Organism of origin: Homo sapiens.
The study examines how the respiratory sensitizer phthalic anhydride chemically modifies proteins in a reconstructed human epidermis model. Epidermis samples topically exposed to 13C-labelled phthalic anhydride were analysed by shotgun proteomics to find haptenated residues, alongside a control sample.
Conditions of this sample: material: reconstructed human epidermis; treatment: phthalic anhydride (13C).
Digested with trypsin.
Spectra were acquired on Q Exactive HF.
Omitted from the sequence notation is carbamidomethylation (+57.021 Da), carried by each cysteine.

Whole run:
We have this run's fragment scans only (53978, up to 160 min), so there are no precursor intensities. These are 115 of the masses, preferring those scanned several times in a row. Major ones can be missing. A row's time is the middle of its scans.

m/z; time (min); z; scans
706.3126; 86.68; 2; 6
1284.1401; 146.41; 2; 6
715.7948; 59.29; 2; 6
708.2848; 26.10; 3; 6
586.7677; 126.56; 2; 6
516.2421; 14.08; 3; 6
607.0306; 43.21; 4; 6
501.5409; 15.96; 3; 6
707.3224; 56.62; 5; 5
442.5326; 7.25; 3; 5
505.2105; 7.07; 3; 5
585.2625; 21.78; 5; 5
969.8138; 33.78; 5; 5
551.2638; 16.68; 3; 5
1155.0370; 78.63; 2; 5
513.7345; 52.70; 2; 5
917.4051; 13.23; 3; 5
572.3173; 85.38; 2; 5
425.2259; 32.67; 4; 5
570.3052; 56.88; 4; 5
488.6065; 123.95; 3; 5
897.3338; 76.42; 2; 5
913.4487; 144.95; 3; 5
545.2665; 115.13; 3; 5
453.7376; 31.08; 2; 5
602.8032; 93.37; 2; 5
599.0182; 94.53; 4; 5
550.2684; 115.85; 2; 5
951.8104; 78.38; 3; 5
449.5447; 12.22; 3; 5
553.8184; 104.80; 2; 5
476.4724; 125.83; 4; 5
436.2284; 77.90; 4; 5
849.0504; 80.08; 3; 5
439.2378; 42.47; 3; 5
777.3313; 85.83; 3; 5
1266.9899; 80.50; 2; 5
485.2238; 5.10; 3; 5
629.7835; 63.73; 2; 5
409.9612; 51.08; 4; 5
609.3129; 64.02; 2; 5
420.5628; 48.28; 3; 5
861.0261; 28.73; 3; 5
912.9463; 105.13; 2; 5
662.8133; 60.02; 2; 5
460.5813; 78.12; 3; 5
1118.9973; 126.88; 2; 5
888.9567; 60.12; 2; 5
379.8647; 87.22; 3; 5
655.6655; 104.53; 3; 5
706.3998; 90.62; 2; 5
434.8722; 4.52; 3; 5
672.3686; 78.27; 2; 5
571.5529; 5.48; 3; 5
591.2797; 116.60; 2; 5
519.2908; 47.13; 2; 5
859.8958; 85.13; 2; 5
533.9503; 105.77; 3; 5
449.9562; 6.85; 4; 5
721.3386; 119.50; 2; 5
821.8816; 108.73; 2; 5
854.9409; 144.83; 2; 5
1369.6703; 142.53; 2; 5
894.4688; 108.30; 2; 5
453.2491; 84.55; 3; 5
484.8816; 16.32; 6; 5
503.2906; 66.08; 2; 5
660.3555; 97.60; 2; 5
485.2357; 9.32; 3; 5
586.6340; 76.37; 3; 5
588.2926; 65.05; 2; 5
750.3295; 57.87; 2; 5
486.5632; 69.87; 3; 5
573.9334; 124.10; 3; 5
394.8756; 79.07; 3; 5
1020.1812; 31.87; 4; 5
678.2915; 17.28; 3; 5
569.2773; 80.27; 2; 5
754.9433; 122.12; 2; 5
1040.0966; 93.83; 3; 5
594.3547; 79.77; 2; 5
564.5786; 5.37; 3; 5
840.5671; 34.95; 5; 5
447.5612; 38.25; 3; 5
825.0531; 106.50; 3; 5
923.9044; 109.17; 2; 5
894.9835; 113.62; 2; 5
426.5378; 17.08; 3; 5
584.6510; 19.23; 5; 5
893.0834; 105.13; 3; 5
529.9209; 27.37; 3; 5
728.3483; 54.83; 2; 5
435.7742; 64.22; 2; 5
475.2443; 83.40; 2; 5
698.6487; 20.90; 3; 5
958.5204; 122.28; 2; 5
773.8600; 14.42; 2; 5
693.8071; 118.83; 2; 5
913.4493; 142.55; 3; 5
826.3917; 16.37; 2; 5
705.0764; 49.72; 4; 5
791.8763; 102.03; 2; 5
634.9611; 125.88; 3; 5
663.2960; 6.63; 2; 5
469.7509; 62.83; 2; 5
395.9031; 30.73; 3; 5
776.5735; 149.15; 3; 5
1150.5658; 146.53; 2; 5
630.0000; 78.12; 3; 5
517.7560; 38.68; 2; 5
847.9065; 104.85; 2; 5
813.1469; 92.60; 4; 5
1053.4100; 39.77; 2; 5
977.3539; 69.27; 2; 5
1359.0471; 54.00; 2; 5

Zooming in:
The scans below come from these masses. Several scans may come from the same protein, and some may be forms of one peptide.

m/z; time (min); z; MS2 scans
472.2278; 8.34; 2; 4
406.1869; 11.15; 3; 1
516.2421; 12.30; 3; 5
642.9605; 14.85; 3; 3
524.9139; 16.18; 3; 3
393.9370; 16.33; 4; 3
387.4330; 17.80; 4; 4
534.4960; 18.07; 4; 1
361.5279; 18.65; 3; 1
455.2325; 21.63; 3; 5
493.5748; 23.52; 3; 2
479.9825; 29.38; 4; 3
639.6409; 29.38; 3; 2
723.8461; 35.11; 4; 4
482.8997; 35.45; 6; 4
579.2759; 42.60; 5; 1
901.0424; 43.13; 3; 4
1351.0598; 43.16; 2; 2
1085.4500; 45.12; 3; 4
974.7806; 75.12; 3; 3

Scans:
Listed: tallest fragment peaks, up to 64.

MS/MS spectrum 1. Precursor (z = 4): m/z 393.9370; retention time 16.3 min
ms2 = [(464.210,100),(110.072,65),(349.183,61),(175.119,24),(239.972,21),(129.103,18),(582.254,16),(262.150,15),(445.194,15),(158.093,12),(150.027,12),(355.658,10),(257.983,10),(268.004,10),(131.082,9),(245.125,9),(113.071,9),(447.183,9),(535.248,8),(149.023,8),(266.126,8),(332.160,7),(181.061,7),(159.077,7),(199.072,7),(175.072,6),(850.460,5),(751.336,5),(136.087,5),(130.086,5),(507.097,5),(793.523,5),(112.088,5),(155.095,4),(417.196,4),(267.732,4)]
Sequences that fit:
1. (+26)-HGSHHQLQSADSSR [90%]
Source protein: Filaggrin (FLG, P20930)
Matched peaks:
| m/z | ion |
|---|---|
| 175.119 | y1+ |
| 262.150 | y2+ |
| 349.183 | y3+ |
| 464.210 | y4+ |
| 535.248 | y5+ |
| 445.194 | b4+ |
| 582.254 | b5+ |
| 355.658 | b6++ |
| 158.093 | y1-NH3+ |
| 245.125 | y2-NH3+ |
| 332.160 | y3-NH3+ |
| 447.183 | y4-NH3+ |
| 136.087 | a1+ |
| 417.196 | a4+ |
| 131.082 | internal SA-CO |
| 159.077 | internal SA |
| 175.072 | internal SS |
| 266.126 | internal HQ |
| 110.072 | H immonium |
| 112.088 | R-NH3 immonium |

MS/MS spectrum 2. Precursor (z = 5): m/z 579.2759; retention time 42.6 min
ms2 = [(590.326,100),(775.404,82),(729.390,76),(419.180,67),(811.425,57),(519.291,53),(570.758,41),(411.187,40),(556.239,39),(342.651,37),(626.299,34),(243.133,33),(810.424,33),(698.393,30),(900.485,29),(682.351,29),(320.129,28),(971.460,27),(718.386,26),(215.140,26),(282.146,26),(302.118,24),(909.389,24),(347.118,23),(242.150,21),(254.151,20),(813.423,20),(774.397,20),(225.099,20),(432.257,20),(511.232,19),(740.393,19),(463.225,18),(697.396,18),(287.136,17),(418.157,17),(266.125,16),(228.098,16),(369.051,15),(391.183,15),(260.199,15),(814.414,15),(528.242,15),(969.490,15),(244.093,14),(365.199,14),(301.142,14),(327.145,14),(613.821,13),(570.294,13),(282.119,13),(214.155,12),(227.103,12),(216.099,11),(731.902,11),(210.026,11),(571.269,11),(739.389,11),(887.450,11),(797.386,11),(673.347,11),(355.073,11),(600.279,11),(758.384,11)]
Sequences that fit:
1. HGSHHQLQSADSSRHSGIGHGQASSAVR as its M+1 isotope [60%]
2. HGSHHQLQ(deam)SADSSRHSGIGHGQASSAVR [25%]
Source protein: Filaggrin (FLG, P20930)
Matched peaks, taking the likeliest candidate:
| m/z | ion |
|---|---|
| 432.257 | y4+ |
| 519.291 | y5+ |
| 590.326 | y6+ |
| 718.386 | y7+ |
| 775.404 | y8+ |
| 969.490 | y10+ |
| 570.294 | y12++ |
| 613.821 | y13++ |
| 682.351 | y14++ |
| 282.119 | b3+ |
| 419.180 | b4+ |
| 556.239 | b5+ |
| 342.651 | b6++ |
| 797.386 | b7+ |
| 463.225 | b8++ |
| 758.384 | y8-NH3+ |
| 673.347 | y14-H2O++ |
| 391.183 | a4+ |
| 528.242 | a5+ |
| 287.136 | internal QSA |

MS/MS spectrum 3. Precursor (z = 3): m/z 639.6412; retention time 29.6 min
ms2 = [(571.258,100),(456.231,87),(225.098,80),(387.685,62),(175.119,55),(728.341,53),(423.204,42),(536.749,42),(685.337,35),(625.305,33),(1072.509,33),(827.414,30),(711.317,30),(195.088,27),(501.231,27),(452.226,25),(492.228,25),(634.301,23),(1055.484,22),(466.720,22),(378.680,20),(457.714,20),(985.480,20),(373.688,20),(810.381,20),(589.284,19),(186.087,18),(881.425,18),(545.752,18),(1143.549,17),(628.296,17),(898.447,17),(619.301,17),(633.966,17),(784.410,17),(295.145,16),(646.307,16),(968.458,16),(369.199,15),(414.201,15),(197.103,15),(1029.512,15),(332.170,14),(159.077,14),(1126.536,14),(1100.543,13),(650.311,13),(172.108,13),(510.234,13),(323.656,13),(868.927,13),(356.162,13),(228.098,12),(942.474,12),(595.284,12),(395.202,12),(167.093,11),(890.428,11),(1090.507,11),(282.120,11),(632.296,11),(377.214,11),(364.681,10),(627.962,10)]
Sequences that fit:
1. HSGIGHGQASSAVR(cit)DSGHR [90%]
Source protein: Filaggrin (FLG, P20930)
Matched peaks:
| m/z | ion |
|---|---|
| 175.119 | y1+ |
| 369.199 | y3+ |
| 456.231 | y4+ |
| 571.258 | y5+ |
| 728.341 | y6+ |
| 827.414 | y7+ |
| 898.447 | y8+ |
| 985.480 | y9+ |
| 1072.509 | y10+ |
| 1143.549 | y11+ |
| 890.428 | y18++ |
| 225.098 | b2+ |
| 282.120 | b3+ |
| 395.202 | b4+ |
| 452.226 | b5+ |
| 589.284 | b6+ |
| 295.145 | b6++ |
| 646.307 | b7+ |
| 323.656 | b7++ |
| 387.685 | b8++ |
| 423.204 | b9++ |
| 466.720 | b10++ |
| 510.234 | b11++ |
| 1090.507 | b12+ |
| 545.752 | b12++ |
| 595.284 | b13++ |
| 711.317 | y6-NH3+ |
| 356.162 | y6-NH3++ |
| 810.381 | y7-NH3+ |
| 881.425 | y8-NH3+ |
| 968.458 | y9-NH3+ |
| 1055.484 | y10-NH3+ |
| 628.296 | b7-H2O+ |
| 378.680 | b8-H2O++ |
| 414.201 | b9-H2O++ |
| 457.714 | b10-H2O++ |
| 501.231 | b11-H2O++ |
| 536.749 | b12-H2O++ |
| 197.103 | a2+ |
| 633.966 | p-NH3+++ |
| 159.077 | internal AS |
| 167.093 | internal GH-CO |
| 186.087 | internal GQ |
| 195.088 | internal GH |
| 634.301 | p-NH3+++ M+1 |

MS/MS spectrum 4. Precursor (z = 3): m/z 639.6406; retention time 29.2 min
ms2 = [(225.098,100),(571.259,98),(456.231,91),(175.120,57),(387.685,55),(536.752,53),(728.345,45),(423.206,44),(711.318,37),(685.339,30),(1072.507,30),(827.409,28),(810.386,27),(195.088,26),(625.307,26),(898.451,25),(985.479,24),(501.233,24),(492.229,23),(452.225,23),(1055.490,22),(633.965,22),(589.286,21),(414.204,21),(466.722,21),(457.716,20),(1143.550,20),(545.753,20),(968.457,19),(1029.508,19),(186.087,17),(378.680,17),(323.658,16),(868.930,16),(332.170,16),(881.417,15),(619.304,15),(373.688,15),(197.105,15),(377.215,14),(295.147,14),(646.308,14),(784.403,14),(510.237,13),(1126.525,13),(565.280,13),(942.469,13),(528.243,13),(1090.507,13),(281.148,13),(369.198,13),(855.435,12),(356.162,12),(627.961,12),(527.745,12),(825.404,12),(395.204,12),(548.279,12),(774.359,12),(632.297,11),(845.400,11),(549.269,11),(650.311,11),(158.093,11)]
Same precursor as scan 3 and at about the same time. The peaks in common include that scan's y4+, y5+, y6+, y7+, y8+, y9+, y10+ and y11+.
Sequences that fit:
1. HSGIGHGQASSAVR(cit)DSGHR [90%]
Source protein: Filaggrin (FLG, P20930)
Matched peaks:
| m/z | ion |
|---|---|
| 175.120 | y1+ |
| 369.198 | y3+ |
| 456.231 | y4+ |
| 571.259 | y5+ |
| 728.345 | y6+ |
| 827.409 | y7+ |
| 414.204 | y7++ |
| 898.451 | y8+ |
| 985.479 | y9+ |
| 1072.507 | y10+ |
| 536.752 | y10++ |
| 1143.550 | y11+ |
| 225.098 | b2+ |
| 395.204 | b4+ |
| 452.225 | b5+ |
| 589.286 | b6+ |
| 295.147 | b6++ |
| 646.308 | b7+ |
| 323.658 | b7++ |
| 774.359 | b8+ |
| 387.685 | b8++ |
| 845.400 | b9+ |
| 423.206 | b9++ |
| 466.722 | b10++ |
| 510.237 | b11++ |
| 1090.507 | b12+ |
| 545.753 | b12++ |
| 158.093 | y1-NH3+ |
| 711.318 | y6-NH3+ |
| 356.162 | y6-NH3++ |
| 810.386 | y7-NH3+ |
| 881.417 | y8-NH3+ |
| 968.457 | y9-NH3+ |
| 1055.490 | y10-NH3+ |
| 527.745 | y10-H2O++ |
| 528.243 | y10-NH3++ |
| 1126.525 | y11-NH3+ |
| 378.680 | b8-H2O++ |
| 457.716 | b10-H2O++ |
| 501.233 | b11-H2O++ |
| 197.105 | a2+ |
| 633.965 | p-NH3+++ |
| 186.087 | internal GQ |
| 195.088 | internal GH |

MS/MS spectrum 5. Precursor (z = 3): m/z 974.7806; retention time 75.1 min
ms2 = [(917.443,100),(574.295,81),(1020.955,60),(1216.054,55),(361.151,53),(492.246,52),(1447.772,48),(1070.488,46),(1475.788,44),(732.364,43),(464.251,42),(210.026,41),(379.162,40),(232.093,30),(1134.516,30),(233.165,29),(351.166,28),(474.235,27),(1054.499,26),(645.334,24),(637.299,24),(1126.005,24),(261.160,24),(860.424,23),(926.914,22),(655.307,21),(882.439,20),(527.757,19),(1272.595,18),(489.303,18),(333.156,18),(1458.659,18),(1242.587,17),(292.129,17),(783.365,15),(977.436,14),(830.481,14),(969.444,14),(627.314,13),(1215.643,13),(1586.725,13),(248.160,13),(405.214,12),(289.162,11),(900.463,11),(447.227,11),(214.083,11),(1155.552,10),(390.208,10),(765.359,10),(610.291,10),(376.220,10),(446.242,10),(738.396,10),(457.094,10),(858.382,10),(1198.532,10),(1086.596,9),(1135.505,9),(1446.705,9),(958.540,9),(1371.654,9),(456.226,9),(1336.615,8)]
Sequences that fit:
1. SGSFLYQVSTHEQSESTHGQSAPSTGGR [99%]
Source protein: Filaggrin (FLG, P20930)
Matched peaks:
| m/z | ion |
|---|---|
| 289.162 | y3+ |
| 390.208 | y4+ |
| 574.295 | y6+ |
| 645.334 | y7+ |
| 732.364 | y8+ |
| 860.424 | y9+ |
| 917.443 | y10+ |
| 1054.499 | y11+ |
| 527.757 | y11++ |
| 1155.552 | y12+ |
| 1242.587 | y13+ |
| 1458.659 | y15+ |
| 1586.725 | y16+ |
| 858.382 | y17++ |
| 926.914 | y18++ |
| 977.436 | y19++ |
| 1020.955 | y20++ |
| 1070.488 | y21++ |
| 1134.516 | y22++ |
| 1216.054 | y23++ |
| 1272.595 | y24++ |
| 232.093 | b3+ |
| 379.162 | b4+ |
| 492.246 | b5+ |
| 655.307 | b6+ |
| 783.365 | b7+ |
| 882.439 | b8+ |
| 1336.615 | b12+ |
| 1126.005 | y22-NH3++ |
| 214.083 | b3-H2O+ |
| 361.151 | b4-H2O+ |
| 474.235 | b5-H2O+ |
| 637.299 | b6-H2O+ |
| 765.359 | b7-H2O+ |
| 351.166 | a4+ |
| 464.251 | a5+ |
| 627.314 | a6+ |
| 233.165 | internal FL-CO |
| 261.160 | internal FL |
| 292.129 | internal YQ |
| 405.214 | internal LYQ |

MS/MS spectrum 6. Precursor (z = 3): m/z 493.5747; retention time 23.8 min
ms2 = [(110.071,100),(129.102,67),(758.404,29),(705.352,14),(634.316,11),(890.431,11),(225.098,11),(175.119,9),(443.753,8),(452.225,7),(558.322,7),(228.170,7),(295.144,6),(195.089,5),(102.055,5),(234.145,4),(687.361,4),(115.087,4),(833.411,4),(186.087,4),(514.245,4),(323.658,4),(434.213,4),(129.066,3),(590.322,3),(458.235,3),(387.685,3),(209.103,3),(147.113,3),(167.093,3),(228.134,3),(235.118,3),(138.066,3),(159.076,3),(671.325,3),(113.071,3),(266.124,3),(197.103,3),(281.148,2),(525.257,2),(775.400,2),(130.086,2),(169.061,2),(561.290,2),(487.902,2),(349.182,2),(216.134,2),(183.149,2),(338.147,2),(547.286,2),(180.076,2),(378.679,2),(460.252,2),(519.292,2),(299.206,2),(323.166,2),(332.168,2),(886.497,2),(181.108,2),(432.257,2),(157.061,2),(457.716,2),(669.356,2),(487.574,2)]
Against scan 4, this peptide measures about 438.20 Da lighter. Recurring here: scan 4's b2+, b5+, b6++, b7++ and b8++. Moved by the same mass: scan 4's y8+ to 460.252 (y4+ here), y9+ to 547.286 (y5+ here), y10+ to 634.316 (y6+ here), y11+ to 705.352 (y7+ here).
Sequences that fit:
1. HSGIGHGQASSAVRD [99%]
Source protein: Filaggrin (FLG, P20930)
Matched peaks:
| m/z | ion |
|---|---|
| 460.252 | y4+ |
| 547.286 | y5+ |
| 634.316 | y6+ |
| 705.352 | y7+ |
| 833.411 | y8+ |
| 890.431 | y9+ |
| 514.245 | y10++ |
| 671.325 | y14++ |
| 225.098 | b2+ |
| 452.225 | b5+ |
| 295.144 | b6++ |
| 323.658 | b7++ |
| 387.685 | b8++ |
| 434.213 | b5-H2O+ |
| 378.679 | b8-H2O++ |
| 457.716 | b10-H2O++ |
| 197.103 | a2+ |
| 487.574 | p-H2O+++ |
| 487.902 | p-NH3+++ |
| 159.076 | internal AS |
| 167.093 | internal GH-CO |
| 186.087 | internal GQ |
| 195.089 | internal GH |
| 228.134 | internal GIG |
| 110.071 | H immonium |

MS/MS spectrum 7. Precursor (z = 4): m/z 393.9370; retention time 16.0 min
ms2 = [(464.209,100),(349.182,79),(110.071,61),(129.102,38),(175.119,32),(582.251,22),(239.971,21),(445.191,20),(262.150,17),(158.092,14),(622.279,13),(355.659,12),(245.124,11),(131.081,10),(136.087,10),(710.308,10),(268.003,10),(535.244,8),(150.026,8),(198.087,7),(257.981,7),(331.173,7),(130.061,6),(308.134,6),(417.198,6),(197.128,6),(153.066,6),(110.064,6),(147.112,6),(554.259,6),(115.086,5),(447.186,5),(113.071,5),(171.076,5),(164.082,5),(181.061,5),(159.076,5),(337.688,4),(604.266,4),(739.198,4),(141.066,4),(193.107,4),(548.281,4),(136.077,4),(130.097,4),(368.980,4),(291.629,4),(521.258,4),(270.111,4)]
The same precursor as scan 1 and at about the same time. Shared peaks include scan 1's b4+, b5+, b6++, y1+, y2+, y3+, y4+ and y5+.
Sequences that fit:
1. (+26)-HGSHHQLQSADSSR [90%]
Source protein: Filaggrin (FLG, P20930)
Matched peaks:
| m/z | ion |
|---|---|
| 175.119 | y1+ |
| 262.150 | y2+ |
| 349.182 | y3+ |
| 464.209 | y4+ |
| 535.244 | y5+ |
| 622.279 | y6+ |
| 164.082 | b1+ |
| 308.134 | b3+ |
| 445.191 | b4+ |
| 582.251 | b5+ |
| 291.629 | b5++ |
| 710.308 | b6+ |
| 355.659 | b6++ |
| 158.092 | y1-NH3+ |
| 245.124 | y2-NH3+ |
| 331.173 | y3-H2O+ |
| 447.186 | y4-NH3+ |
| 604.266 | y6-H2O+ |
| 136.087 | a1+ |
| 193.107 | a2+ |
| 417.198 | a4+ |
| 554.259 | a5+ |
| 131.081 | internal SA-CO |
| 141.066 | internal SA-H2O |
| 159.076 | internal SA |
| 110.071 | H immonium |

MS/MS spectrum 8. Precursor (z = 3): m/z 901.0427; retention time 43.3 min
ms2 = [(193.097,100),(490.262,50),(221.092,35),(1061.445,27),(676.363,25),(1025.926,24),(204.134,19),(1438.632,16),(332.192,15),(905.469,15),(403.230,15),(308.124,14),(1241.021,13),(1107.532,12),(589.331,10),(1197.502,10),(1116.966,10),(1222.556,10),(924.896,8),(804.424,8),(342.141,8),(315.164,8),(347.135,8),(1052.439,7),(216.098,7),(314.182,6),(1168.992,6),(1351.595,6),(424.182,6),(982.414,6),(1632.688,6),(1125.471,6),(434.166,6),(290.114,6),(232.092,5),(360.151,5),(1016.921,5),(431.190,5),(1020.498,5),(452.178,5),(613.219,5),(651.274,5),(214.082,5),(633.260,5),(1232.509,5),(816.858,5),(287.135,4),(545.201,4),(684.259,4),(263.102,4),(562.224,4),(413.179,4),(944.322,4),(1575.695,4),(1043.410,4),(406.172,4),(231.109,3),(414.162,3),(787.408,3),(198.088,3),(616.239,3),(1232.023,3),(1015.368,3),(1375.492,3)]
Sequences that fit:
1. GYSGSQASDSEGHSEDSDTQSVSAQGK [99%]
Source protein: Filaggrin (FLG, P20930)
Matched peaks:
| m/z | ion |
|---|---|
| 204.134 | y2+ |
| 332.192 | y3+ |
| 403.230 | y4+ |
| 490.262 | y5+ |
| 589.331 | y6+ |
| 676.363 | y7+ |
| 804.424 | y8+ |
| 905.469 | y9+ |
| 1020.498 | y10+ |
| 1107.532 | y11+ |
| 1222.556 | y12+ |
| 1351.595 | y13+ |
| 1438.632 | y14+ |
| 1575.695 | y15+ |
| 816.858 | y16++ |
| 924.896 | y18++ |
| 982.414 | y19++ |
| 1025.926 | y20++ |
| 1061.445 | y21++ |
| 1125.471 | y22++ |
| 1168.992 | y23++ |
| 1197.502 | y24++ |
| 1241.021 | y25++ |
| 221.092 | b2+ |
| 308.124 | b3+ |
| 452.178 | b5+ |
| 651.274 | b7+ |
| 314.182 | y3-H2O+ |
| 315.164 | y3-NH3+ |
| 1016.921 | y20-H2O++ |
| 1052.439 | y21-H2O++ |
| 1116.966 | y22-NH3++ |
| 1232.509 | y25-NH3++ |
| 290.114 | b3-H2O+ |
| 347.135 | b4-H2O+ |
| 434.166 | b5-H2O+ |
| 562.224 | b6-H2O+ |
| 633.260 | b7-H2O+ |
| 193.097 | a2+ |
| 424.182 | a5+ |
| 198.088 | internal SQ-H2O |
| 214.082 | internal SGS-H2O |
| 216.098 | internal SQ |
| 232.092 | internal SGS |
| 287.135 | internal SQA |
| 360.151 | internal SGSQ |

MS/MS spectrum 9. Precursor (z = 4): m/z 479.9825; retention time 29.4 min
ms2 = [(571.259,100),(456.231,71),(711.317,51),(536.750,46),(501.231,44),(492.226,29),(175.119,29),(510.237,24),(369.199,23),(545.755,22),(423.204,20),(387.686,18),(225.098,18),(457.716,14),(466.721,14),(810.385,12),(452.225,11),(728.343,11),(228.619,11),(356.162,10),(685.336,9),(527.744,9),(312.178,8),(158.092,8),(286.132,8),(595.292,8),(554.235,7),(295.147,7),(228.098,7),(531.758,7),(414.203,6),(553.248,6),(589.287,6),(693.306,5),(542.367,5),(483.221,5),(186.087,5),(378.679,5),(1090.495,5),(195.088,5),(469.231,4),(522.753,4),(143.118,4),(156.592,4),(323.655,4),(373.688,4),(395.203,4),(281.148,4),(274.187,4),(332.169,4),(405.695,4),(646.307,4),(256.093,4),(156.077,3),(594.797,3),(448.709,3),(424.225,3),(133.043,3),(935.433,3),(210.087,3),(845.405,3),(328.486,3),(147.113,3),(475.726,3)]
Same neutral mass as scan 3, at another charge and at about the same time. Recurring here: scan 3's b12+, b12++, b13++, y1+, y3+, y4+, y5+ and y6+.
Sequences that fit:
1. HSGIGHGQASSAVR(cit)DSGHR [90%]
Source protein: Filaggrin (FLG, P20930)
Matched peaks:
| m/z | ion |
|---|---|
| 175.119 | y1+ |
| 312.178 | y2+ |
| 156.592 | y2++ |
| 369.199 | y3+ |
| 456.231 | y4+ |
| 228.619 | y4++ |
| 571.259 | y5+ |
| 286.132 | y5++ |
| 728.343 | y6+ |
| 225.098 | b2+ |
| 395.203 | b4+ |
| 452.225 | b5+ |
| 589.287 | b6+ |
| 295.147 | b6++ |
| 646.307 | b7+ |
| 323.655 | b7++ |
| 387.686 | b8++ |
| 845.405 | b9+ |
| 423.204 | b9++ |
| 466.721 | b10++ |
| 510.237 | b11++ |
| 1090.495 | b12+ |
| 545.755 | b12++ |
| 595.292 | b13++ |
| 158.092 | y1-NH3+ |
| 553.248 | y5-H2O+ |
| 554.235 | y5-NH3+ |
| 711.317 | y6-NH3+ |
| 356.162 | y6-NH3++ |
| 810.385 | y7-NH3+ |
| 405.695 | y7-NH3++ |
| 378.679 | b8-H2O++ |
| 457.716 | b10-H2O++ |
| 501.231 | b11-H2O++ |
| 475.726 | p-NH3++++ |
| 186.087 | internal GQ |
| 195.088 | internal GH |

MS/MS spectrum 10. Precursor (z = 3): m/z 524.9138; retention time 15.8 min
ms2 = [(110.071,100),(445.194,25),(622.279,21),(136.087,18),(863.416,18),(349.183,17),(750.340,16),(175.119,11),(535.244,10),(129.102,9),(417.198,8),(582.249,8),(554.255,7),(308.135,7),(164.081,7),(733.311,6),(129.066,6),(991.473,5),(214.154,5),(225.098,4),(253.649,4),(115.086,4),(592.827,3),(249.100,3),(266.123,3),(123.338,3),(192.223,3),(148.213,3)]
Same neutral mass as scan 1, at another charge. Shared peaks include scan 1's b4+, b5+, y1+, y3+ and y5+.
Sequences that fit:
1. (+26)-HGSHHQLQSADSSR [90%]
Source protein: Filaggrin (FLG, P20930)
Matched peaks:
| m/z | ion |
|---|---|
| 175.119 | y1+ |
| 349.183 | y3+ |
| 535.244 | y5+ |
| 622.279 | y6+ |
| 750.340 | y7+ |
| 863.416 | y8+ |
| 991.473 | y9+ |
| 164.081 | b1+ |
| 308.135 | b3+ |
| 445.194 | b4+ |
| 582.249 | b5+ |
| 733.311 | y7-NH3+ |
| 136.087 | a1+ |
| 417.198 | a4+ |
| 554.255 | a5+ |
| 225.098 | internal SH |
| 266.123 | internal HQ |
| 110.071 | H immonium |

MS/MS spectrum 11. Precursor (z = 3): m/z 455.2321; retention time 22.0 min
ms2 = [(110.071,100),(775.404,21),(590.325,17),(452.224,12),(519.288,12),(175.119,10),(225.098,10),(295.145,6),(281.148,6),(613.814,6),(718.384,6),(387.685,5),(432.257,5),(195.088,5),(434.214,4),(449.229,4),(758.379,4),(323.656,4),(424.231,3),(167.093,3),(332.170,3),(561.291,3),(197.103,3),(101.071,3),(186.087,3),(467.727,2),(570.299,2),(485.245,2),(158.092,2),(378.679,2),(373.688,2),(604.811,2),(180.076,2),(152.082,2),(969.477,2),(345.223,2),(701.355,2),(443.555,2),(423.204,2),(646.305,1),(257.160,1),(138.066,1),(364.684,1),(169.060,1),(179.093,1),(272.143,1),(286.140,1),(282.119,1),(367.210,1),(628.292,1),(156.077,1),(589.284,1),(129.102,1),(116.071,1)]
Compared with scan 6, this peptide measures about 115.03 Da lighter. Shared peaks include that scan's b2+, b5+, b6++, b7++ and b8++. Moved by the same mass: that scan's y4+ to 345.223 (y3+ here), y5+ to 432.257 (y4+ here), y6+ to 519.288 (y5+ here), y7+ to 590.325 (y6+ here), y8+ to 718.384 (y7+ here).
Sequences that fit:
1. HSGIGHGQASSAVR [99%]
Source protein: Filaggrin (FLG, P20930)
Matched peaks:
| m/z | ion |
|---|---|
| 175.119 | y1+ |
| 345.223 | y3+ |
| 432.257 | y4+ |
| 519.288 | y5+ |
| 590.325 | y6+ |
| 718.384 | y7+ |
| 775.404 | y8+ |
| 969.477 | y10+ |
| 485.245 | y10++ |
| 570.299 | y12++ |
| 613.814 | y13++ |
| 225.098 | b2+ |
| 282.119 | b3+ |
| 452.224 | b5+ |
| 589.284 | b6+ |
| 295.145 | b6++ |
| 646.305 | b7+ |
| 323.656 | b7++ |
| 387.685 | b8++ |
| 423.204 | b9++ |
| 158.092 | y1-NH3+ |
| 257.160 | y2-NH3+ |
| 701.355 | y7-NH3+ |
| 758.379 | y8-NH3+ |
| 561.291 | y12-H2O++ |
| 604.811 | y13-H2O++ |
| 434.214 | b5-H2O+ |
| 286.140 | b6-H2O++ |
| 628.292 | b7-H2O+ |
| 378.679 | b8-H2O++ |
| 197.103 | a2+ |
| 424.231 | a5+ |
| 449.229 | p-H2O+++ |
| 167.093 | internal GH-CO |
| 186.087 | internal GQ |
| 195.088 | internal GH |
| 101.071 | Q immonium |
| 110.071 | H immonium |

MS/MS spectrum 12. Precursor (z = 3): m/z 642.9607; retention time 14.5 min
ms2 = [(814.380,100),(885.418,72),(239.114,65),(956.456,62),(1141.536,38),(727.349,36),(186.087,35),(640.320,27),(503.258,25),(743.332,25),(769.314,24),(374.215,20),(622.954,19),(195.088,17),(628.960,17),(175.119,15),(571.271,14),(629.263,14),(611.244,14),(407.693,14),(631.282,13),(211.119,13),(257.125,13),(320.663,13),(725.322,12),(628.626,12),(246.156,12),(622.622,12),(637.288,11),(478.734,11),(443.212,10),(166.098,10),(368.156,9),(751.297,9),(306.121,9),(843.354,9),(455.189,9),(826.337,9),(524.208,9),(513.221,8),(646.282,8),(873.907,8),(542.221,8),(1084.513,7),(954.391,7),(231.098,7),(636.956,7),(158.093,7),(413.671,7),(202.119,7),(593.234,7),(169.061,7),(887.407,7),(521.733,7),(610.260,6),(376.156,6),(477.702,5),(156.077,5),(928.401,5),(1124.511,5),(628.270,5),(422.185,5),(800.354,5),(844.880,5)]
Sequences that fit:
1. HTESSSR(cit)GQAASSHEQAR [90%]
Source protein: Filaggrin (FLG, P20930)
Matched peaks:
| m/z | ion |
|---|---|
| 175.119 | y1+ |
| 246.156 | y2+ |
| 374.215 | y3+ |
| 503.258 | y4+ |
| 640.320 | y5+ |
| 320.663 | y5++ |
| 727.349 | y6+ |
| 814.380 | y7+ |
| 407.693 | y7++ |
| 885.418 | y8+ |
| 443.212 | y8++ |
| 956.456 | y9+ |
| 478.734 | y9++ |
| 1084.513 | y10+ |
| 1141.536 | y11+ |
| 571.271 | y11++ |
| 844.880 | y16++ |
| 239.114 | b2+ |
| 368.156 | b3+ |
| 455.189 | b4+ |
| 542.221 | b5+ |
| 843.354 | b8+ |
| 422.185 | b8++ |
| 521.733 | b10++ |
| 158.093 | y1-NH3+ |
| 1124.511 | y11-NH3+ |
| 524.208 | b5-H2O+ |
| 611.244 | b6-H2O+ |
| 306.121 | b6-H2O++ |
| 769.314 | b7-NH3+ |
| 826.337 | b8-NH3+ |
| 413.671 | b8-NH3++ |
| 954.391 | b9-NH3+ |
| 477.702 | b9-NH3++ |
| 513.221 | b10-NH3++ |
| 211.119 | a2+ |
| 636.956 | p-H2O+++ |
| 637.288 | p-NH3+++ |
| 186.087 | internal GQ |
| 231.098 | internal TE |
| 257.125 | internal GQA |

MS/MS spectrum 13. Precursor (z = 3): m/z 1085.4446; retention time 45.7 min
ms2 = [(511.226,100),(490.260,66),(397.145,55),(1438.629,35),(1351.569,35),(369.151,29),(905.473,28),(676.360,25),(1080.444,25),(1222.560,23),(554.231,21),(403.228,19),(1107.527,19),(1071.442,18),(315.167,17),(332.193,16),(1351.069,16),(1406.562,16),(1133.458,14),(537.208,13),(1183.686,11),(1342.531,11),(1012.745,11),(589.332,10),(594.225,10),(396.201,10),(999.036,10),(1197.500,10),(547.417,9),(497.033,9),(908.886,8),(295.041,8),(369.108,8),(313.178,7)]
Sequences that fit:
1. DSGHR(cit)GYSGSQASDSEGHSEDSDTQSVSAQGK [40%]
Source protein: Filaggrin (FLG, P20930), if the peptide is right
Matched peaks:
| m/z | ion |
|---|---|
| 332.193 | y3+ |
| 403.228 | y4+ |
| 490.260 | y5+ |
| 589.332 | y6+ |
| 676.360 | y7+ |
| 905.473 | y9+ |
| 1107.527 | y11+ |
| 1222.560 | y12+ |
| 1438.629 | y14+ |
| 1197.500 | y24++ |
| 1351.069 | y27++ |
| 397.145 | b4+ |
| 554.231 | b5+ |
| 1133.458 | b11+ |
| 1406.562 | b14+ |
| 315.167 | y3-NH3+ |
| 1342.531 | y27-NH3++ |
| 537.208 | b5-NH3+ |
| 594.225 | b6-NH3+ |
| 369.151 | a4+ |
| 1351.569 | y27++ M+1 |

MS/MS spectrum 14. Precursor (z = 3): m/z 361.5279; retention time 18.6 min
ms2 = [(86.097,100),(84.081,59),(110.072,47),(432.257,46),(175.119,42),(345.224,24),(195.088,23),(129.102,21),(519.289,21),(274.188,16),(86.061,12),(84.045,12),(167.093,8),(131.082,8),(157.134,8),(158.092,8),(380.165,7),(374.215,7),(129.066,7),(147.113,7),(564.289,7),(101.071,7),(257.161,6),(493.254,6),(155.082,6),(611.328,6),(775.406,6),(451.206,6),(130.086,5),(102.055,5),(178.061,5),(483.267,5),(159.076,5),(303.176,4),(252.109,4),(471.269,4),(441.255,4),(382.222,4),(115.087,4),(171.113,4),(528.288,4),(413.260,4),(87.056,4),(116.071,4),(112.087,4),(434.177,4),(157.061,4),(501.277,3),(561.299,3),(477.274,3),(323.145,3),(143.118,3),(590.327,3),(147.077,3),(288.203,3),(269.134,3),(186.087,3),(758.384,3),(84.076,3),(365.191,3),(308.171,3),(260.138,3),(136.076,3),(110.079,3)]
Compared with scan 11, this peptide measures about 281.11 Da lighter. The peaks in common include that scan's y1+, y3+, y4+, y5+, y6+ and y8+. Shifted by that mass: scan 11's b5+ to 171.113 (b2+ here), b6+ to 308.171 (b3+ here), b7+ to 365.191 (b4+ here).
Sequences that fit:
1. IGHGQASSAVR [99%]
Source protein: Filaggrin (FLG, P20930)
Matched peaks:
| m/z | ion |
|---|---|
| 175.119 | y1+ |
| 274.188 | y2+ |
| 345.224 | y3+ |
| 432.257 | y4+ |
| 519.289 | y5+ |
| 590.327 | y6+ |
| 775.406 | y8+ |
| 171.113 | b2+ |
| 308.171 | b3+ |
| 365.191 | b4+ |
| 493.254 | b5+ |
| 564.289 | b6+ |
| 158.092 | y1-NH3+ |
| 257.161 | y2-NH3+ |
| 501.277 | y5-H2O+ |
| 758.384 | y8-NH3+ |
| 143.118 | a2+ |
| 131.082 | internal AS-CO |
| 159.076 | internal AS |
| 167.093 | internal GH-CO |
| 186.087 | internal GQ |
| 195.088 | internal GH |
| 252.109 | internal GHG |
| 323.145 | internal HGQ |
| 380.165 | internal GHGQ |
| 84.045 | Q-NH3 immonium |
| 86.097 | L/I immonium |
| 101.071 | Q immonium |
| 110.072 | H immonium |
| 112.087 | R-NH3 immonium |

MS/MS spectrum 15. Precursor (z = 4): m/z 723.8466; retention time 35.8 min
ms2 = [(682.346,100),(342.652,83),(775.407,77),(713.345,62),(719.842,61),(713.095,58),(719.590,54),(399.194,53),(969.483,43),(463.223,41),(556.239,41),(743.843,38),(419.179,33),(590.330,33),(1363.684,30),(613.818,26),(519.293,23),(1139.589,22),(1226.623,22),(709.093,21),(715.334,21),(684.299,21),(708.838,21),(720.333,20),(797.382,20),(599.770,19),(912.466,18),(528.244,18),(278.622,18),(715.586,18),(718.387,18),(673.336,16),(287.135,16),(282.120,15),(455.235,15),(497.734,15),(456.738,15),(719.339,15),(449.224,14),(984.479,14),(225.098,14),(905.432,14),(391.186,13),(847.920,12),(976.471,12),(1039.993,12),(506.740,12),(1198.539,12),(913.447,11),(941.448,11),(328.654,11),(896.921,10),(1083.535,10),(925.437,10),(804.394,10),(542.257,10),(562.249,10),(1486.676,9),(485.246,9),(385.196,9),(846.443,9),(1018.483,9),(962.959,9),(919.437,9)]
Compared with scan 11, this peptide measures about 1528.68 Da heavier. The peaks in common include that scan's y5+, y6+, y7+, y8+, y10+, y10++ and y13++.
Sequences that fit:
1. HGSHHQLQSADSSR(cit)HSGIGHGQASSAVR [90%]
Source protein: Filaggrin (FLG, P20930)
Matched peaks:
| m/z | ion |
|---|---|
| 519.293 | y5+ |
| 590.330 | y6+ |
| 718.387 | y7+ |
| 775.407 | y8+ |
| 912.466 | y9+ |
| 456.738 | y9++ |
| 969.483 | y10+ |
| 485.246 | y10++ |
| 1139.589 | y12+ |
| 1226.623 | y13+ |
| 613.818 | y13++ |
| 1363.684 | y14+ |
| 682.346 | y14++ |
| 455.235 | y14+++ |
| 804.394 | y16++ |
| 847.920 | y17++ |
| 905.432 | y18++ |
| 984.479 | y20++ |
| 282.120 | b3+ |
| 419.179 | b4+ |
| 556.239 | b5+ |
| 278.622 | b5++ |
| 684.299 | b6+ |
| 342.652 | b6++ |
| 797.382 | b7+ |
| 399.194 | b7++ |
| 925.437 | b8+ |
| 463.223 | b8++ |
| 506.740 | b9++ |
| 542.257 | b10++ |
| 1198.539 | b11+ |
| 599.770 | b11++ |
| 673.336 | y14-H2O++ |
| 896.921 | y18-NH3++ |
| 1039.993 | y21-NH3++ |
| 497.734 | b9-H2O++ |
| 391.186 | a4+ |
| 528.244 | a5+ |
| 719.339 | p-H2O++++ |
| 719.590 | p-NH3++++ |
| 225.098 | internal SH |
| 287.135 | internal QSA |
| 719.842 | p-NH3++++ M+1 |

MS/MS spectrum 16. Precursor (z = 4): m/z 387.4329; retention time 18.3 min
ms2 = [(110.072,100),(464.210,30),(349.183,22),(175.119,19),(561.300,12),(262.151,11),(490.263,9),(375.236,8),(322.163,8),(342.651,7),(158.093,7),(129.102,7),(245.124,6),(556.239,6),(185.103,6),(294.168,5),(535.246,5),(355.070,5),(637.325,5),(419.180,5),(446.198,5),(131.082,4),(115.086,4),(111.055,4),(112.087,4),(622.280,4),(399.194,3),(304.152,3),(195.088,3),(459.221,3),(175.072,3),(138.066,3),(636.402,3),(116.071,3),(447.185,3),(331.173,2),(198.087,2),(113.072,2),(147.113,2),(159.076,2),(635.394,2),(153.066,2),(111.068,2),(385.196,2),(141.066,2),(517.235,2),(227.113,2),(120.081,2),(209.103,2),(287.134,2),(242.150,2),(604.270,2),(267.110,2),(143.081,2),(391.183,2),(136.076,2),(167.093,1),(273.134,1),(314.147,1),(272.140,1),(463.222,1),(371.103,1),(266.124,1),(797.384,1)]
Compared with scan 1, this peptide measures about 26.02 Da lighter. Recurring here: that scan's y1+, y2+, y3+, y4+ and y5+. Moved by the same mass, divided by the ion's charge: that scan's b4+ to 419.180, b5+ to 556.239, b6++ to 342.651.
Sequences that fit:
1. HGSHHQLQSADSSR [99%]
Source protein: Filaggrin (FLG, P20930)
Matched peaks:
| m/z | ion |
|---|---|
| 175.119 | y1+ |
| 262.151 | y2+ |
| 349.183 | y3+ |
| 464.210 | y4+ |
| 535.246 | y5+ |
| 622.280 | y6+ |
| 195.088 | b2+ |
| 419.180 | b4+ |
| 556.239 | b5+ |
| 342.651 | b6++ |
| 797.384 | b7+ |
| 399.194 | b7++ |
| 463.222 | b8++ |
| 158.093 | y1-NH3+ |
| 245.124 | y2-NH3+ |
| 331.173 | y3-H2O+ |
| 446.198 | y4-H2O+ |
| 447.185 | y4-NH3+ |
| 517.235 | y5-H2O+ |
| 604.270 | y6-H2O+ |
| 167.093 | a2+ |
| 391.183 | a4+ |
| 131.082 | internal SA-CO |
| 141.066 | internal SA-H2O |
| 159.076 | internal SA |
| 175.072 | internal SS |
| 242.150 | internal QL |
| 266.124 | internal HQ |
| 287.134 | internal QSA |
| 110.072 | H immonium |
| 112.087 | R-NH3 immonium |

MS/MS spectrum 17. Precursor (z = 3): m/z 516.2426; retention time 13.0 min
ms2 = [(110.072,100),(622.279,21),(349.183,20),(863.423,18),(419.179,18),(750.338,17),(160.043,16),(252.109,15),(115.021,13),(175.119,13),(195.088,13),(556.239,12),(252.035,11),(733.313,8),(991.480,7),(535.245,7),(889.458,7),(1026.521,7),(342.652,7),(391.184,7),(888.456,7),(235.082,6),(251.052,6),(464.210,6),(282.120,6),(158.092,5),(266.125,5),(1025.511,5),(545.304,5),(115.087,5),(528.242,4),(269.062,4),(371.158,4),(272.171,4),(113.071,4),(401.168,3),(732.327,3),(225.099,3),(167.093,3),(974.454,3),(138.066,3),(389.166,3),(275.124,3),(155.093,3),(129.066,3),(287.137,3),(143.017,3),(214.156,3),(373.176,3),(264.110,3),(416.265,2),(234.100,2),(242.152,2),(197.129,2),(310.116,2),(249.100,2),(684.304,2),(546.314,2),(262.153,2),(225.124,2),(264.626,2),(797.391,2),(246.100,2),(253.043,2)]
Same neutral mass as scan 16, at another charge, but 5 min earlier. Shared peaks include scan 16's b5+, b6++, y1+, y2+, y3+, y4+, y5+ and y6+.
Sequences that fit:
1. HGSHHQLQSADSSR [99%]
Source protein: Filaggrin (FLG, P20930)
Matched peaks:
| m/z | ion |
|---|---|
| 175.119 | y1+ |
| 262.153 | y2+ |
| 349.183 | y3+ |
| 464.210 | y4+ |
| 535.245 | y5+ |
| 622.279 | y6+ |
| 750.338 | y7+ |
| 863.423 | y8+ |
| 991.480 | y9+ |
| 195.088 | b2+ |
| 282.120 | b3+ |
| 419.179 | b4+ |
| 556.239 | b5+ |
| 342.652 | b6++ |
| 158.092 | y1-NH3+ |
| 732.327 | y7-H2O+ |
| 733.313 | y7-NH3+ |
| 974.454 | y9-NH3+ |
| 264.110 | b3-H2O+ |
| 401.168 | b4-H2O+ |
| 167.093 | a2+ |
| 391.184 | a4+ |
| 528.242 | a5+ |
| 214.156 | internal QL-CO |
| 225.099 | internal SH |
| 242.152 | internal QL |
| 266.125 | internal HQ |
| 275.124 | internal HH |
| 287.137 | internal QSA |
| 110.072 | H immonium |

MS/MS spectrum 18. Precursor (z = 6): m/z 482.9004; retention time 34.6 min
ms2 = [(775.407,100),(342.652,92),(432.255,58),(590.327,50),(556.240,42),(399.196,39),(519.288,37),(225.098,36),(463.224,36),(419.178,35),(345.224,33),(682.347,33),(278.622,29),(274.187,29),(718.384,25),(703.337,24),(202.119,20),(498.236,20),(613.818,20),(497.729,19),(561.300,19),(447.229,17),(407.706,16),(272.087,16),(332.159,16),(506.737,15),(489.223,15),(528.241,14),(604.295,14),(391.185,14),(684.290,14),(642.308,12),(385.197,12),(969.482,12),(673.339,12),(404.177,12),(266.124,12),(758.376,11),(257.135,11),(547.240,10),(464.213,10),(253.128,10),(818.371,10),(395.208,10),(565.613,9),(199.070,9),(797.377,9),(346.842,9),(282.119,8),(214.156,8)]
Sequences that fit:
1. HGSHHQLQSADSSRHSGIGHGQASSAVR as its M+1 isotope [95%]
Source protein: Filaggrin (FLG, P20930)
Matched peaks:
| m/z | ion |
|---|---|
| 274.187 | y2+ |
| 345.224 | y3+ |
| 432.255 | y4+ |
| 519.288 | y5+ |
| 590.327 | y6+ |
| 718.384 | y7+ |
| 775.407 | y8+ |
| 969.482 | y10+ |
| 613.818 | y13++ |
| 682.347 | y14++ |
| 282.119 | b3+ |
| 419.178 | b4+ |
| 556.240 | b5+ |
| 278.622 | b5++ |
| 684.290 | b6+ |
| 342.652 | b6++ |
| 797.377 | b7+ |
| 399.196 | b7++ |
| 463.224 | b8++ |
| 506.737 | b9++ |
| 758.376 | y8-NH3+ |
| 561.300 | y12-H2O++ |
| 673.339 | y14-H2O++ |
| 497.729 | b9-H2O++ |
| 391.185 | a4+ |
| 528.241 | a5+ |
| 225.098 | internal SH |
| 266.124 | internal HQ |
| 498.236 | b9-H2O++ M+1 |

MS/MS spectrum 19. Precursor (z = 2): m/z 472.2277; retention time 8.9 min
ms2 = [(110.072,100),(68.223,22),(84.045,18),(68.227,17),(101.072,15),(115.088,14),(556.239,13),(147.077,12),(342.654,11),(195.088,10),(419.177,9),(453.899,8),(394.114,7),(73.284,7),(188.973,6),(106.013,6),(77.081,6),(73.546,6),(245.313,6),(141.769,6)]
Compared with scan 16, the neutral mass is about 603.26 Da lighter. Shared peaks include that scan's b2+, b4+, b5+ and b6++.
Sequences that fit:
1. HGSHHQLQ [99%]
Source protein: Filaggrin (FLG, P20930)
Matched peaks:
| m/z | ion |
|---|---|
| 147.077 | y1+ |
| 195.088 | b2+ |
| 419.177 | b4+ |
| 556.239 | b5+ |
| 342.654 | b6++ |
| 84.045 | Q-NH3 immonium |
| 101.072 | Q immonium |
| 110.072 | H immonium |

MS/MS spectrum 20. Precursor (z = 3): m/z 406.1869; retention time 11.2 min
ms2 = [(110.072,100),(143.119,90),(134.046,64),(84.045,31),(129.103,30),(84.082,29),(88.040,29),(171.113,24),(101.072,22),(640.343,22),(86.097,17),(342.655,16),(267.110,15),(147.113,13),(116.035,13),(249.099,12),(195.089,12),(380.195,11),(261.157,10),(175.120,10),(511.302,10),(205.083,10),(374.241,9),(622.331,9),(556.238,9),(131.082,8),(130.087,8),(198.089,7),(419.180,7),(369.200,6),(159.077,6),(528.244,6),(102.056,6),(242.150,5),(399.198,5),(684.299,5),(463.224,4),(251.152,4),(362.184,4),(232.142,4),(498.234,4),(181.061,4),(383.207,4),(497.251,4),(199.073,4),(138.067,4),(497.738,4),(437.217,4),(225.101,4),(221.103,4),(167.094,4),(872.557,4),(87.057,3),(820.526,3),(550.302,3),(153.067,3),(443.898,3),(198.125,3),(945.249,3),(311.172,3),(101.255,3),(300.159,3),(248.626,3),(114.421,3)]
Against scan 19, this peptide measures about 273.10 Da heavier. Shared peaks include scan 19's b2+, b4+, b5+ and b6++.
Sequences that fit:
1. HGSHHQLQSAD [99%]
Source protein: Filaggrin (FLG, P20930)
Matched peaks:
| m/z | ion |
|---|---|
| 134.046 | y1+ |
| 205.083 | y2+ |
| 195.089 | b2+ |
| 419.180 | b4+ |
| 556.238 | b5+ |
| 684.299 | b6+ |
| 342.655 | b6++ |
| 399.198 | b7++ |
| 463.224 | b8++ |
| 116.035 | y1-H2O+ |
| 497.738 | b9-H2O++ |
| 498.234 | b9-NH3++ |
| 167.094 | a2+ |
| 528.244 | a5+ |
| 84.045 | Q-NH3 immonium |
| 86.097 | L/I immonium |
| 88.040 | D immonium |
| 101.072 | Q immonium |
| 110.072 | H immonium |

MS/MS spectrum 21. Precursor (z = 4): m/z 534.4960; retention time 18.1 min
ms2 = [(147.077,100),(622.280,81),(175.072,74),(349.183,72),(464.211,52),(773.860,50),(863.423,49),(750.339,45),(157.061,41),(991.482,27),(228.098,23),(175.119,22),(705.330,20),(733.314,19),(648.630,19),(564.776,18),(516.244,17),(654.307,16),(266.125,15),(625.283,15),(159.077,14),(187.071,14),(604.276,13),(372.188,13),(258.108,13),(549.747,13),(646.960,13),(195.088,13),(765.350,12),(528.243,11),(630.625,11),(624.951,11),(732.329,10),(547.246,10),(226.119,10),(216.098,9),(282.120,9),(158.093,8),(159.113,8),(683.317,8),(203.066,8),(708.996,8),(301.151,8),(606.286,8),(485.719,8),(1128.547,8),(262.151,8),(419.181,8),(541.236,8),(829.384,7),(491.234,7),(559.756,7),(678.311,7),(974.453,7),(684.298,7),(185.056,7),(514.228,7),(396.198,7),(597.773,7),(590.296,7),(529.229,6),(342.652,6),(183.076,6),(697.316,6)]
Relative to scan 17, the neutral mass is about 588.25 Da heavier. The peaks in common include that scan's y1+, y2+, y3+, y4+, y6+, y7+, y8+ and y9+.
Sequences that fit:
1. SSAGER(cit)HGSHHQLQSADSSR [90%]
Source protein: Filaggrin (FLG, P20930)
Matched peaks:
| m/z | ion |
|---|---|
| 175.119 | y1+ |
| 262.151 | y2+ |
| 349.183 | y3+ |
| 464.211 | y4+ |
| 622.280 | y6+ |
| 750.339 | y7+ |
| 863.423 | y8+ |
| 991.482 | y9+ |
| 1128.547 | y10+ |
| 564.776 | y10++ |
| 705.330 | y13++ |
| 773.860 | y14++ |
| 516.244 | y14+++ |
| 630.625 | y17+++ |
| 654.307 | y18+++ |
| 683.317 | y19+++ |
| 175.072 | b2+ |
| 625.283 | b18+++ |
| 158.093 | y1-NH3+ |
| 604.276 | y6-H2O+ |
| 732.329 | y7-H2O+ |
| 733.314 | y7-NH3+ |
| 974.453 | y9-NH3+ |
| 765.350 | y14-NH3++ |
| 157.061 | b2-H2O+ |
| 228.098 | b3-H2O+ |
| 147.077 | a2+ |
| 159.077 | internal SA |
| 185.056 | internal DS-H2O |
| 187.071 | internal GE |
| 195.088 | internal HG |
| 203.066 | internal DS |
| 216.098 | internal QS |
| 258.108 | internal AGE |
| 266.125 | internal HQ |
| 282.120 | internal HGS |
| 419.181 | internal HGSH |

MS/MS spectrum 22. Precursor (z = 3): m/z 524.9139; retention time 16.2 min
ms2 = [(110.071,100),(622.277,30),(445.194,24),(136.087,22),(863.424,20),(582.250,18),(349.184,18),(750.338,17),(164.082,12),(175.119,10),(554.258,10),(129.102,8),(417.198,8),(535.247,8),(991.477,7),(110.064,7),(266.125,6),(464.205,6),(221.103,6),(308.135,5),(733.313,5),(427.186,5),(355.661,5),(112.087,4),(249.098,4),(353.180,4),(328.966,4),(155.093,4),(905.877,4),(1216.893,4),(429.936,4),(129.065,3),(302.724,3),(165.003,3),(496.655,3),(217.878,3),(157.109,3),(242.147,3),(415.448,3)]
Same precursor as scan 10 and at about the same time. The peaks in common include that scan's b5+, y1+, y3+, y5+, y6+, y7+, y8+ and y9+.
Sequences that fit:
1. (+26)-HGSHHQLQSADSSR [90%]
Source protein: Filaggrin (FLG, P20930)
Matched peaks:
| m/z | ion |
|---|---|
| 175.119 | y1+ |
| 349.184 | y3+ |
| 464.205 | y4+ |
| 535.247 | y5+ |
| 622.277 | y6+ |
| 750.338 | y7+ |
| 863.424 | y8+ |
| 991.477 | y9+ |
| 164.082 | b1+ |
| 221.103 | b2+ |
| 308.135 | b3+ |
| 445.194 | b4+ |
| 582.250 | b5+ |
| 355.661 | b6++ |
| 157.109 | y1-H2O+ |
| 733.313 | y7-NH3+ |
| 427.186 | b4-H2O+ |
| 136.087 | a1+ |
| 417.198 | a4+ |
| 554.258 | a5+ |
| 242.147 | internal QL |
| 266.125 | internal HQ |
| 110.071 | H immonium |
| 112.087 | R-NH3 immonium |

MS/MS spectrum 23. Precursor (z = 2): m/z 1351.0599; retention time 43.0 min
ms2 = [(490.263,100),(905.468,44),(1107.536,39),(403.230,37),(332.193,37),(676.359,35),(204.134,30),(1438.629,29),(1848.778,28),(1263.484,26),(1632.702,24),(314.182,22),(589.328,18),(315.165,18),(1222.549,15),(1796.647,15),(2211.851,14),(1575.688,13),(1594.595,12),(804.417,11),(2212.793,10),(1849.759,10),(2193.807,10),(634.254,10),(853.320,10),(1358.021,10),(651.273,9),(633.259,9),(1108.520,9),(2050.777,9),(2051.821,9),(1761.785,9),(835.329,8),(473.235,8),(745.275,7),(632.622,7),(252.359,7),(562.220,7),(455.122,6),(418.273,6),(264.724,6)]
The same neutral mass as scan 8, in a different charge state and at about the same time. The peaks in common include that scan's y6+, y7+, y8+, y9+, y11+, y12+, y14+ and y15+.
Sequences that fit:
1. GYSGSQASDSEGHSEDSDTQSVSAQGK [99%]
Source protein: Filaggrin (FLG, P20930)
Matched peaks:
| m/z | ion |
|---|---|
| 204.134 | y2+ |
| 332.193 | y3+ |
| 403.230 | y4+ |
| 490.263 | y5+ |
| 589.328 | y6+ |
| 676.359 | y7+ |
| 804.417 | y8+ |
| 905.468 | y9+ |
| 1107.536 | y11+ |
| 1222.549 | y12+ |
| 1438.629 | y14+ |
| 1575.688 | y15+ |
| 1632.702 | y16+ |
| 1848.778 | y18+ |
| 651.273 | b7+ |
| 853.320 | b9+ |
| 1263.484 | b13+ |
| 1594.595 | b16+ |
| 1796.647 | b18+ |
| 2211.851 | b22+ |
| 314.182 | y3-H2O+ |
| 315.165 | y3-NH3+ |
| 473.235 | y5-NH3+ |
| 562.220 | b6-H2O+ |
| 633.259 | b7-H2O+ |
| 634.254 | b7-NH3+ |
| 835.329 | b9-H2O+ |

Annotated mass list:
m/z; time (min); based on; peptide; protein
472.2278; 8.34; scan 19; HGSHHQLQ; FLG
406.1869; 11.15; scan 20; HGSHHQLQSAD; FLG
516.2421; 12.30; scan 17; HGSHHQLQSADSSR; FLG
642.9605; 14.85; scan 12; HTESSSR(cit)GQAASSHEQAR; FLG
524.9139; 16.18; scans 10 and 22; (+26)-HGSHHQLQSADSSR; FLG
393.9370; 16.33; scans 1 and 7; (+26)-HGSHHQLQSADSSR; FLG
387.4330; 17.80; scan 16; HGSHHQLQSADSSR; FLG
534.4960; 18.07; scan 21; SSAGER(cit)HGSHHQLQSADSSR; FLG
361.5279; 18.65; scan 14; IGHGQASSAVR; FLG
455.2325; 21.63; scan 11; HSGIGHGQASSAVR; FLG
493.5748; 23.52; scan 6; HSGIGHGQASSAVRD; FLG
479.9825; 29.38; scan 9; HSGIGHGQASSAVR(cit)DSGHR; FLG
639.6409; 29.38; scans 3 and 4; HSGIGHGQASSAVR(cit)DSGHR; FLG
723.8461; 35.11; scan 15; HGSHHQLQSADSSR(cit)HSGIGHGQASSAVR; FLG
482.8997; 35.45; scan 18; HGSHHQLQSADSSRHSGIGHGQASSAVR as its M+1 isotope; FLG
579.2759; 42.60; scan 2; HGSHHQLQSADSSRHSGIGHGQASSAVR as its M+1 isotope (uncertain); FLG
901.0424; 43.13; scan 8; GYSGSQASDSEGHSEDSDTQSVSAQGK; FLG
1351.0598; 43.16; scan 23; GYSGSQASDSEGHSEDSDTQSVSAQGK; FLG
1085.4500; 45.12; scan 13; DSGHR(cit)GYSGSQASDSEGHSEDSDTQSVSAQGK (only a guess); FLG, if the peptide is right
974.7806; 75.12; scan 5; SGSFLYQVSTHEQSESTHGQSAPSTGGR; FLG

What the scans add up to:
- Scans 1, 2, 3, 4, 5, 6, 7, 8, 9, 10, 11, 12, 14, 15, 16, 17, 18, 19, 20, 21, 22 and 23: 12 peptides of Filaggrin (FLG, P20930). These scans cover residues 1981-2064 and 2087-2114 of its 4061 residues. Scan 13 may belong here too.